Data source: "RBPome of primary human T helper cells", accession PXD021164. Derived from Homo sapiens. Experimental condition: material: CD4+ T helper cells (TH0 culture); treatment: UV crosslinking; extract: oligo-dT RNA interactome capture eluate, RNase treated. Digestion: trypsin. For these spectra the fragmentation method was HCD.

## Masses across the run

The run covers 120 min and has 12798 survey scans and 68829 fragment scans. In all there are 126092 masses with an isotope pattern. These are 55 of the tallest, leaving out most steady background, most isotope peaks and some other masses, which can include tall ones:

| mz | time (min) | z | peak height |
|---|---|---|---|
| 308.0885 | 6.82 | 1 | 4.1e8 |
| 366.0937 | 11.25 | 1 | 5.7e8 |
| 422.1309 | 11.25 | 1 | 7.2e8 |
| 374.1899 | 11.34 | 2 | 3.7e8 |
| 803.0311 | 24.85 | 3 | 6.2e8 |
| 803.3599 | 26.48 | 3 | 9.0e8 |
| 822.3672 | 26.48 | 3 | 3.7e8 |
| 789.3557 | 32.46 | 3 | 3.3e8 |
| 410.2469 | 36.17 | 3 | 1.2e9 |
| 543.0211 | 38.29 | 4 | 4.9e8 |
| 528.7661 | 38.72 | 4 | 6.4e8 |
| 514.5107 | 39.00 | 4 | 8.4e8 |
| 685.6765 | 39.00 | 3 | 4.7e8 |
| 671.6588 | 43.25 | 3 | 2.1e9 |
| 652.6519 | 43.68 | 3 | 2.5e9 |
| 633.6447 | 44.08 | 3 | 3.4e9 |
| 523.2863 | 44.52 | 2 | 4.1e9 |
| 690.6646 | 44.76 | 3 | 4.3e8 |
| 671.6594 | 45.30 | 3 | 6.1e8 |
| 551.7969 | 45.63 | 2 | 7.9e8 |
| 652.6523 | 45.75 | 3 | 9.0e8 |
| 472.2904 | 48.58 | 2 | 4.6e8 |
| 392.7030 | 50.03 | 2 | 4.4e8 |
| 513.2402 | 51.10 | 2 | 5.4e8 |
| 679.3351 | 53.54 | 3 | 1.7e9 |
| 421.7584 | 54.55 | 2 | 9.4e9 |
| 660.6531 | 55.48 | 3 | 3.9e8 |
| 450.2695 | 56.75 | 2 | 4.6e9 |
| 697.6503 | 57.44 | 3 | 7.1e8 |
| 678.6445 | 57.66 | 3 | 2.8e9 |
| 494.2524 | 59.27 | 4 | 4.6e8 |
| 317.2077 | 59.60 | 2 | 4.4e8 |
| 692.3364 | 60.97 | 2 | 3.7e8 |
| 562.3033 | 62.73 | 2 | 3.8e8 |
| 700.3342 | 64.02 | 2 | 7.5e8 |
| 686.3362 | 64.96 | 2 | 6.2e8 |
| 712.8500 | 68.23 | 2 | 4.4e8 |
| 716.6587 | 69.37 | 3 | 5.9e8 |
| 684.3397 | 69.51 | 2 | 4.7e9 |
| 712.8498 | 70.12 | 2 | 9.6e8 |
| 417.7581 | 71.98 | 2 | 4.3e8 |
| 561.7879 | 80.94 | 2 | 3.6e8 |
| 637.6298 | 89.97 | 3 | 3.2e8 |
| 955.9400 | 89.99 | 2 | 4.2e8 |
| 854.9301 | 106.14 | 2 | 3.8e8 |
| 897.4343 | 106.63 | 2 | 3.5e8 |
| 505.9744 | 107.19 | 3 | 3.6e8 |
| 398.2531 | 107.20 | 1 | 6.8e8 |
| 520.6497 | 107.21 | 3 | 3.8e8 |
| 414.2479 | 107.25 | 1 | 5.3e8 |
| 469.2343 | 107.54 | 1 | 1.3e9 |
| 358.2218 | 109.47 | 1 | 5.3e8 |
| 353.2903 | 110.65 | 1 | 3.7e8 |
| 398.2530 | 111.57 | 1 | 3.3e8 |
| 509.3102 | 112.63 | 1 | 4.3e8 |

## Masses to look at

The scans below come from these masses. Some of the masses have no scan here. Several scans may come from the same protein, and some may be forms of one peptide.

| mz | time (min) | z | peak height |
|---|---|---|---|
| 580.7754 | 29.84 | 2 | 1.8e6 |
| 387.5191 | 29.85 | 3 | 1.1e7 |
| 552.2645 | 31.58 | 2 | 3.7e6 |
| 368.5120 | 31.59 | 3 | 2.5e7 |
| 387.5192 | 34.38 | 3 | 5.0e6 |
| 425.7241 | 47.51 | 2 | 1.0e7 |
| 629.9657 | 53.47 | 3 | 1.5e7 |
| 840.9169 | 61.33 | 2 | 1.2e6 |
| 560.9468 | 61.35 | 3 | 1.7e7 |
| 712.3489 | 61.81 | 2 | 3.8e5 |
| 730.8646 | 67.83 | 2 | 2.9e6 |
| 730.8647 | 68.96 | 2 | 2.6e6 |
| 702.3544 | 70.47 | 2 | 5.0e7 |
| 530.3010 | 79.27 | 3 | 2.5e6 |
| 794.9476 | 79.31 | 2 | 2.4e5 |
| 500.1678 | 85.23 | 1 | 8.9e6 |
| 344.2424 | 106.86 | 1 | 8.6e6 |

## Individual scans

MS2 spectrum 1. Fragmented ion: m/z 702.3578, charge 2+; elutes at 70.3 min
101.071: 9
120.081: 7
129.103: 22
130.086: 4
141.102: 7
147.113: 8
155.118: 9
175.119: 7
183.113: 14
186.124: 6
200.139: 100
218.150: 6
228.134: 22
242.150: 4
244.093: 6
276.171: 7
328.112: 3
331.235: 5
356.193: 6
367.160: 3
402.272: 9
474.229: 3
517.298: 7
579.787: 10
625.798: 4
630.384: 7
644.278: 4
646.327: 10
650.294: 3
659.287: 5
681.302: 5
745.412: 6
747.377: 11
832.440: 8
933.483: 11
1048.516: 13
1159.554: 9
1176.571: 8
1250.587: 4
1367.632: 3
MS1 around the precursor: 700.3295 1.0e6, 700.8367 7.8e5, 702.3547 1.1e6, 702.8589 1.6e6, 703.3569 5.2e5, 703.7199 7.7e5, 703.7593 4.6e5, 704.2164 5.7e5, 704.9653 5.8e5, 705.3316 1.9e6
Candidate: NIQDTSDLDAIAK, fairly confident, 90%
From: Constitutive coactivator of PPAR-gamma-like protein 1 (FAM120A, Q9NZB2)
Labelled peaks: 101.071 [Q immonium]; 129.103 [y1-H2O]; 130.086 [y1-NH3]; 147.113 [y1]; 200.139 [a2]; 218.150 [y2]; 228.134 [b2]; 242.150 [int IQ]; 244.093 [int QD]; 331.235 [y3]; 356.193 [b3]; 402.272 [y4]; 517.298 [y5]; 579.787 [y11-H2O^2]; 630.384 [y6]; 745.412 [y7]; 832.440 [y8]; 933.483 [y9]; 1048.516 [y10]; 1159.554 [y11-NH3]; 1176.571 [y11]

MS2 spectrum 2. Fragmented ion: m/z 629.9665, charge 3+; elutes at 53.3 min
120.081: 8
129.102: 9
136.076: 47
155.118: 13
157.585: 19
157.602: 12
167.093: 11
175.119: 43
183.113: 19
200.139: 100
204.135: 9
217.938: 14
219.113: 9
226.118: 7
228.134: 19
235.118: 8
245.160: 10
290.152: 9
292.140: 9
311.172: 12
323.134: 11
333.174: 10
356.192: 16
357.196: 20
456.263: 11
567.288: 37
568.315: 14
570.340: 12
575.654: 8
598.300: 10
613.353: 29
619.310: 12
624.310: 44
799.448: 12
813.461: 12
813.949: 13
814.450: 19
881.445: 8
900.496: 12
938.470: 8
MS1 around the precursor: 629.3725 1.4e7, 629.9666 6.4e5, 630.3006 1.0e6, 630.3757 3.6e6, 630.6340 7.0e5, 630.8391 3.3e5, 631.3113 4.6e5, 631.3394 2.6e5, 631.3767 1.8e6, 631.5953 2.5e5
Candidate: NLTEQNSYSNIPH[+57.0215]EGK, doubtful, 30%; NLTE[+57.0215]QNSYSNIPHEGK, doubtful, 5%
From: Constitutive coactivator of PPAR-gamma-like protein 1 (FAM120A, Q9NZB2) (or a close relative), if the peptide is right
Labelled peaks (first sequence): 129.102 [y1-H2O]; 136.076 [Y immonium]; 167.093 [y3^2]; 200.139 [a2]; 204.135 [y2]; 228.134 [b2]; 311.172 [b3-H2O]; 333.174 [y3]; 624.310 [y5]; 938.470 [y8]

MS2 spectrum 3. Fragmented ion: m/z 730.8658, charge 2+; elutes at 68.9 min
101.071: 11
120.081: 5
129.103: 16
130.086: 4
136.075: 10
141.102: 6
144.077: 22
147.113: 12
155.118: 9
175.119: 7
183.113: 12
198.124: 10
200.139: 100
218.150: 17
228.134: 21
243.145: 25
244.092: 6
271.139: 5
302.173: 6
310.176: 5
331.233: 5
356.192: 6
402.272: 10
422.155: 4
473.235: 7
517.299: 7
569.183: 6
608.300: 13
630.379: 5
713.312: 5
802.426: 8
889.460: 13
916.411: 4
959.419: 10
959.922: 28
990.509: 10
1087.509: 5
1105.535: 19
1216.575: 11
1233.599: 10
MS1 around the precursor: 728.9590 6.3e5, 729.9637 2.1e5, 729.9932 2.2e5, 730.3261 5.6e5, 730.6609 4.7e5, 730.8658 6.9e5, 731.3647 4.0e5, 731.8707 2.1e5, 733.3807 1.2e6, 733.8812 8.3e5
Compared with scan 1, this peptide measures about 57.02 Da heavier. Recurring here: that scan's b2, b3, y1, y2, y3, y4, y5 and y6. Moved by the same mass: that scan's y7 to 802.426, y8 to 889.460, y9 to 990.509, y10 to 1105.535, y11 to 1233.599.
Candidate: NIQDTSD[+57.0215]LDAIAK, fairly confident, 90%
From: Constitutive coactivator of PPAR-gamma-like protein 1 (FAM120A, Q9NZB2)
Labelled peaks: 101.071 [Q immonium]; 129.103 [y1-H2O]; 130.086 [y1-NH3]; 147.113 [y1]; 200.139 [a2]; 218.150 [y2]; 228.134 [b2]; 244.092 [int QD]; 331.233 [y3]; 356.192 [b3]; 402.272 [y4]; 517.299 [y5]; 608.300 [y11-H2O^2]; 630.379 [y6]; 802.426 [y7]; 889.460 [y8]; 990.509 [y9]; 1105.535 [y10]; 1216.575 [y11-NH3]; 1233.599 [y11]

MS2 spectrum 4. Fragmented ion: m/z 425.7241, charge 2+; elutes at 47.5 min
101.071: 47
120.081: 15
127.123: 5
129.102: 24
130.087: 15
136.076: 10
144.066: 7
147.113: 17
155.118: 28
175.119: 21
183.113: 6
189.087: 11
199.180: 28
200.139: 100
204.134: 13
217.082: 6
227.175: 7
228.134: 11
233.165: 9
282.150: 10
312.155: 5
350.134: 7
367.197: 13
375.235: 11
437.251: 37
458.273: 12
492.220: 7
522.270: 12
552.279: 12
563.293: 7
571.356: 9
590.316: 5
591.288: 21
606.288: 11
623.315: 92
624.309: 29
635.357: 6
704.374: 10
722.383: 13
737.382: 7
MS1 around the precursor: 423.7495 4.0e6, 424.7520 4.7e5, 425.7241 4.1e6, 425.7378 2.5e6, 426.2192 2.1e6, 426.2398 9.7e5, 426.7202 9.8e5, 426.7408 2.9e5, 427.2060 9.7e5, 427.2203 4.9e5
Candidate: [+57.0215]-AVADYVR, fairly confident, 85%
From: Constitutive coactivator of PPAR-gamma-like protein 1 (FAM120A, Q9NZB2)
Labelled peaks: 101.071 [a1]; 136.076 [Y immonium]; 175.119 [y1]; 200.139 [a2]; 228.134 [b2]; 350.134 [int ADY]; 437.251 [y3]; 552.279 [y4]; 606.288 [y5-NH3]; 623.315 [y5]; 704.374 [y6-H2O]; 722.383 [y6]

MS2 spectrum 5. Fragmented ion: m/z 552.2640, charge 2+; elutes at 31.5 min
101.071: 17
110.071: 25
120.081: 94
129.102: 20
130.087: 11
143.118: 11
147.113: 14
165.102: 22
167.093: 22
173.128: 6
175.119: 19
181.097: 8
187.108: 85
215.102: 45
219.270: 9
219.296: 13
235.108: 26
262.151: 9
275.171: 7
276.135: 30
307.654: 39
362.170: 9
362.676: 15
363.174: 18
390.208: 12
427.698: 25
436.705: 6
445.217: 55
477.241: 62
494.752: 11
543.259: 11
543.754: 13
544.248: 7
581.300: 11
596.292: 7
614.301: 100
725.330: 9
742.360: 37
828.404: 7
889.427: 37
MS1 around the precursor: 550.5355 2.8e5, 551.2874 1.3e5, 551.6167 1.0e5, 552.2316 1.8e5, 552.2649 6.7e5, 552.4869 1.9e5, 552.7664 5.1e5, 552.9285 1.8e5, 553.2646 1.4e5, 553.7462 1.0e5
Candidate: DVFQHSQSR, confident, 99%
From: Constitutive coactivator of PPAR-gamma-like protein 1 (FAM120A, Q9NZB2)
Labelled peaks: 101.071 [Q immonium]; 110.071 [H immonium]; 120.081 [F immonium]; 175.119 [y1]; 187.108 [a2]; 215.102 [b2]; 262.151 [y2]; 276.135 [int FQ]; 307.654 [y5^2]; 362.170 [b3]; 362.676 [y6-H2O^2]; 363.174 [y6-NH3^2]; 390.208 [y3]; 436.705 [y7-NH3^2]; 445.217 [y7^2]; 477.241 [y4]; 494.752 [y8^2]; 543.259 [prec-H2O^2]; 543.754 [prec-NH3^2]; 596.292 [y5-H2O]; 614.301 [y5]; 725.330 [y6-NH3]; 742.360 [y6]; 889.427 [y7]

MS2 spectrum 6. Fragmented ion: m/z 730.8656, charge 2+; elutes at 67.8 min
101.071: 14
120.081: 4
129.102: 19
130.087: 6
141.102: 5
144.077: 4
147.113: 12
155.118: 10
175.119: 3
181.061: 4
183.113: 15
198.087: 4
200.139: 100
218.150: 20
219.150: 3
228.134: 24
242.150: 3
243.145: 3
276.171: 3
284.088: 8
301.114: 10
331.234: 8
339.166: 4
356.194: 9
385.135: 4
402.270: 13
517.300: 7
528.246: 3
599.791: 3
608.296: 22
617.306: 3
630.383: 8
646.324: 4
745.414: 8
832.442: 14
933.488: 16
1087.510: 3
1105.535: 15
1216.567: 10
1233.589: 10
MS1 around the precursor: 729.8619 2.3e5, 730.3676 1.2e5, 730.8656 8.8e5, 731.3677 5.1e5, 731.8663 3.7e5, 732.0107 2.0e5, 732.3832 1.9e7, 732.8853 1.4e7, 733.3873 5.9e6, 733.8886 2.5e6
The same precursor as scan 3. A modification may sit on another residue here, which would move the fragments between the two sites. Shared peaks include scan 3's y1, y2, y3, y4, y5, y6, y10 and y11.
Candidate: NIQD[+57.0215]TSDLDAIAK, fairly confident, 90%
From: Constitutive coactivator of PPAR-gamma-like protein 1 (FAM120A, Q9NZB2)
Labelled peaks: 101.071 [Q immonium]; 129.102 [y1-H2O]; 130.087 [y1-NH3]; 147.113 [y1]; 200.139 [a2]; 218.150 [y2]; 228.134 [b2]; 242.150 [int IQ]; 301.114 [int QD[+57.0215]]; 331.234 [y3]; 339.166 [b3-NH3]; 356.194 [b3]; 402.270 [y4]; 517.300 [y5]; 528.246 [b4]; 608.296 [y11-H2O^2]; 617.306 [y11^2]; 630.383 [y6]; 745.414 [y7]; 832.442 [y8]; 933.488 [y9]; 1105.535 [y10]; 1216.567 [y11-NH3]; 1233.589 [y11]

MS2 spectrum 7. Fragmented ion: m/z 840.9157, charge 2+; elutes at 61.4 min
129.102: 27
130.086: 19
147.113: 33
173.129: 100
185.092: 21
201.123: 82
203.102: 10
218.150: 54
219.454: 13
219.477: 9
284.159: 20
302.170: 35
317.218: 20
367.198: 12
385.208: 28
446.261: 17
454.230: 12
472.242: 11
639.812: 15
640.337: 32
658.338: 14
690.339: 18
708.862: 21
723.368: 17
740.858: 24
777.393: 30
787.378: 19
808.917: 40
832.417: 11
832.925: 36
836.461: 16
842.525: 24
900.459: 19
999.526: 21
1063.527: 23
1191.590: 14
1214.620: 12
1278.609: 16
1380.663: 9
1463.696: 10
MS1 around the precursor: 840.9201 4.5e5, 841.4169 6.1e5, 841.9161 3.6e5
Candidate: SLTTSQYLM[+15.9949]H[+57.0215]EVAK, fairly confident, 85%
From: Constitutive coactivator of PPAR-gamma-like protein 1 (FAM120A, Q9NZB2)
Labelled peaks: 129.102 [y1-H2O]; 130.086 [y1-NH3]; 147.113 [y1]; 173.129 [a2]; 185.092 [int TT-H2O]; 201.123 [b2]; 203.102 [int TT]; 218.150 [y2]; 284.159 [b3-H2O]; 302.170 [b3]; 317.218 [y3]; 385.208 [b4-H2O]; 446.261 [y4]; 472.242 [b5-H2O]; 639.812 [y10^2]; 640.337 [y5]; 658.338 [y11-CH4SO^2]; 690.339 [y11^2]; 708.862 [y12-CH4SO^2]; 740.858 [y12^2]; 787.378 [y6]; 808.917 [prec-CH4SO^2]; 836.461 [y7-CH4SO]; 900.459 [y7]; 999.526 [y8-CH4SO]; 1063.527 [y8]; 1191.590 [y9]; 1214.620 [y10-CH4SO]; 1278.609 [y10]; 1463.696 [b12]

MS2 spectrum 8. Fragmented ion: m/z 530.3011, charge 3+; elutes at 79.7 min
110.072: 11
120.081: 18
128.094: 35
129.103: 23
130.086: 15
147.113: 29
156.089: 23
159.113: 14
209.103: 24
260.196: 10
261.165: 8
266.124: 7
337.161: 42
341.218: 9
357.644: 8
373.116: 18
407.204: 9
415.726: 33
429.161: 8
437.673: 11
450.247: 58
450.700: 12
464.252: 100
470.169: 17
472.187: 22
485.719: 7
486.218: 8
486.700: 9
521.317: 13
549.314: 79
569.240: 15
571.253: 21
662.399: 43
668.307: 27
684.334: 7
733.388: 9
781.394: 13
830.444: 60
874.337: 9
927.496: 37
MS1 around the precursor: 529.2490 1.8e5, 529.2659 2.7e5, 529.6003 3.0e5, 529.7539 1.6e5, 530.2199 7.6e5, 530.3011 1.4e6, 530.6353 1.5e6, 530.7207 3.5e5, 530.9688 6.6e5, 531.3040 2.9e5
Candidate: AHQLVLPPC[+57.0215]DVVIK, confident, 99%
From: Constitutive coactivator of PPAR-gamma-like protein 1 (FAM120A, Q9NZB2) (or a close relative)
Labelled peaks: 110.072 [H immonium]; 129.103 [y1-H2O]; 130.086 [y1-NH3]; 147.113 [y1]; 209.103 [b2]; 260.196 [y2]; 266.124 [int HQ]; 337.161 [b3]; 341.218 [int QLV]; 373.116 [int PC[+57.0215]D]; 415.726 [y7^2]; 450.247 [b4]; 464.252 [y8^2]; 470.169 [int PPC[+57.0215]D]; 472.187 [int PC[+57.0215]DV]; 521.317 [a5]; 549.314 [b5]; 569.240 [int PPC[+57.0215]DV]; 571.253 [int PC[+57.0215]DVV]; 662.399 [b6]; 668.307 [int PPC[+57.0215]DVV]; 684.334 [int PC[+57.0215]DVVI]; 733.388 [y6]; 830.444 [y7]; 927.496 [y8]

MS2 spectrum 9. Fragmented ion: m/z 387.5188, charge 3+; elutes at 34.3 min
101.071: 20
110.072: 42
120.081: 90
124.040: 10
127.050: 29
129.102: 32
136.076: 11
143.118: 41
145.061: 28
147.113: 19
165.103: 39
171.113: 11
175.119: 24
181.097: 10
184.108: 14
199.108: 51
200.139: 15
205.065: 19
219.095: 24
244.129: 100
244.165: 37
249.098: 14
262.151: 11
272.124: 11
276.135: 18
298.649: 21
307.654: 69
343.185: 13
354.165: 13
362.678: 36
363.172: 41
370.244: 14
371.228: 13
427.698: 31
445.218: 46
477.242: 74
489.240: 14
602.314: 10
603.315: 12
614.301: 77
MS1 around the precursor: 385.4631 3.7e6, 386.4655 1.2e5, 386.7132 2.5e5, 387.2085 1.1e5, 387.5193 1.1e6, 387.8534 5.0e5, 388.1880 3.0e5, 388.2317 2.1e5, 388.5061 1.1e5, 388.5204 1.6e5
Candidate: D[+57.0215]VFQHSQSR, tentative, 45%; [+57.0215]-DVFQHSQSR, doubtful, 25%
From: Constitutive coactivator of PPAR-gamma-like protein 1 (FAM120A, Q9NZB2), if the peptide is right
Labelled peaks (first sequence): 101.071 [Q immonium]; 110.072 [H immonium]; 120.081 [F immonium]; 145.061 [a1]; 175.119 [y1]; 244.129 [a2]; 262.151 [y2]; 272.124 [b2]; 276.135 [int FQ]; 298.649 [y5-H2O^2]; 307.654 [y5^2]; 362.678 [y6-H2O^2]; 363.172 [y6-NH3^2]; 445.218 [y7^2]; 477.242 [y4]; 614.301 [y5]

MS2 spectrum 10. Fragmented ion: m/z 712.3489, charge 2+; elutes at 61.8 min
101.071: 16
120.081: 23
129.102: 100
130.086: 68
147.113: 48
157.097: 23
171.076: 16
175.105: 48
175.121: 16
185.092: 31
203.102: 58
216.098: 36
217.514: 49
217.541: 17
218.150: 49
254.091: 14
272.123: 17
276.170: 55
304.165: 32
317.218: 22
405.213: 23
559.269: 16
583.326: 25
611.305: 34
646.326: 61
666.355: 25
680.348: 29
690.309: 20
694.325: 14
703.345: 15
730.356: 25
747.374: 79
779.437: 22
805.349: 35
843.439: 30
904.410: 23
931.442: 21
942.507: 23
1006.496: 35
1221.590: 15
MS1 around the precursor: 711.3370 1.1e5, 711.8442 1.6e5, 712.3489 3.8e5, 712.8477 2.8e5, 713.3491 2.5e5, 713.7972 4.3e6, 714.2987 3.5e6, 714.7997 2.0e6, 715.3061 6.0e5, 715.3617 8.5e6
Relative to scan 7, this peptide measures about 257.13 Da lighter. Shared peaks include scan 7's y1, y2 and y3.
Candidate: TTSQYLM[+15.9949]HEVAK, confident, 99%
From: Constitutive coactivator of PPAR-gamma-like protein 1 (FAM120A, Q9NZB2)
Labelled peaks: 101.071 [Q immonium]; 129.102 [y1-H2O]; 130.086 [y1-NH3]; 147.113 [y1]; 175.105 [a2]; 185.092 [b2-H2O]; 203.102 [b2]; 216.098 [int SQ]; 218.150 [y2]; 272.123 [b3-H2O]; 317.218 [y3]; 405.213 [int QYL]; 559.269 [y9-NH3^2]; 583.326 [y5]; 611.305 [y10^2]; 666.355 [y6-CH4SO]; 680.348 [prec-CH4SO^2]; 703.345 [prec-H2O^2]; 730.356 [y6]; 779.437 [y7-CH4SO]; 843.439 [y7]; 942.507 [y8-CH4SO]; 1006.496 [y8]; 1221.590 [y10]

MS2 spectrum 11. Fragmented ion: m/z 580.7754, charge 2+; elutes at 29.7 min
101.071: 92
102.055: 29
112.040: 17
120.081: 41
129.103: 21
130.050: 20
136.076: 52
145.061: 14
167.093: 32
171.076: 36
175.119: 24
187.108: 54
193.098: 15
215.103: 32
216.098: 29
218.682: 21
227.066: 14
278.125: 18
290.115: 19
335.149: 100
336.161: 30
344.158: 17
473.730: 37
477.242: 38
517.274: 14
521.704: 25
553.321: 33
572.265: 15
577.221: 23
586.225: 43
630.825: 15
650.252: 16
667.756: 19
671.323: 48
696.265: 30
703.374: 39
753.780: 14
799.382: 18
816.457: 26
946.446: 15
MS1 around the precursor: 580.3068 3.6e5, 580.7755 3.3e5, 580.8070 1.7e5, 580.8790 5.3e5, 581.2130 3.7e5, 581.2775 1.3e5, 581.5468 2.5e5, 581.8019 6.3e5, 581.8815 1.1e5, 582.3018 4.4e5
Against scan 5, the neutral mass is about 57.02 Da heavier. The peaks in common include that scan's b2, y1 and y4. Moved by the same mass, divided by the ion's charge: scan 5's y5 to 671.323, y5^2 to 336.161, y6 to 799.382, y7 to 946.446, y7^2 to 473.730.
Candidate: DVFQH[+57.0215]SQSR, fairly confident, 90%
From: Constitutive coactivator of PPAR-gamma-like protein 1 (FAM120A, Q9NZB2)
Labelled peaks: 101.071 [Q immonium]; 120.081 [F immonium]; 175.119 [y1]; 187.108 [a2]; 215.103 [b2]; 336.161 [y5^2]; 344.158 [b3-H2O]; 473.730 [y7^2]; 477.242 [y4]; 572.265 [prec-NH3^2]; 671.323 [y5]; 799.382 [y6]; 946.446 [y7]

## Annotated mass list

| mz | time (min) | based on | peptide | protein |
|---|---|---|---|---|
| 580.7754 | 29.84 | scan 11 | DVFQH[+57.0215]SQSR | FAM120A |
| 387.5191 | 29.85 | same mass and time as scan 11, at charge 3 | DVFQH[+57.0215]SQSR | FAM120A |
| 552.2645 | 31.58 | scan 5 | DVFQHSQSR | FAM120A |
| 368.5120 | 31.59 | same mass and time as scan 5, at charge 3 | DVFQHSQSR | FAM120A |
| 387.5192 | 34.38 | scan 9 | D[+57.0215]VFQHSQSR (only a guess) | FAM120A, if the peptide is right |
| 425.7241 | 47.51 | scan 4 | [+57.0215]-AVADYVR | FAM120A |
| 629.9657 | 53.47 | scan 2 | NLTEQNSYSNIPH[+57.0215]EGK (only a guess) | FAM120A (or a close relative), if the peptide is right |
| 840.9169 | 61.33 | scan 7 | SLTTSQYLM[+15.9949]H[+57.0215]EVAK | FAM120A |
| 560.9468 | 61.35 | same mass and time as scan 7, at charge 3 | SLTTSQYLM[+15.9949]H[+57.0215]EVAK | FAM120A |
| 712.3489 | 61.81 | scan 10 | TTSQYLM[+15.9949]HEVAK | FAM120A |
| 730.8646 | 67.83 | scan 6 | NIQD[+57.0215]TSDLDAIAK | FAM120A |
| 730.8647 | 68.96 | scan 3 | NIQDTSD[+57.0215]LDAIAK | FAM120A |
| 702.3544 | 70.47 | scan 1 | NIQDTSDLDAIAK | FAM120A |
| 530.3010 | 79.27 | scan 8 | AHQLVLPPC[+57.0215]DVVIK | FAM120A (or a close relative) |
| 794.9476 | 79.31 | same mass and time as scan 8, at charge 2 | AHQLVLPPC[+57.0215]DVVIK | FAM120A (or a close relative) |
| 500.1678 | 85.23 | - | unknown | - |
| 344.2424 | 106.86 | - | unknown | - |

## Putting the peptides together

- Scans 1, 3, 4, 5, 6, 7, 8, 10 and 11: 6 peptides of Constitutive coactivator of PPAR-gamma-like protein 1 (FAM120A, Q9NZB2). These scans cover residues 211-224 and 271-313 of its 1118 residues. 1 of the peptides could also come from a close relative. Scans 2 and 9 may belong here too.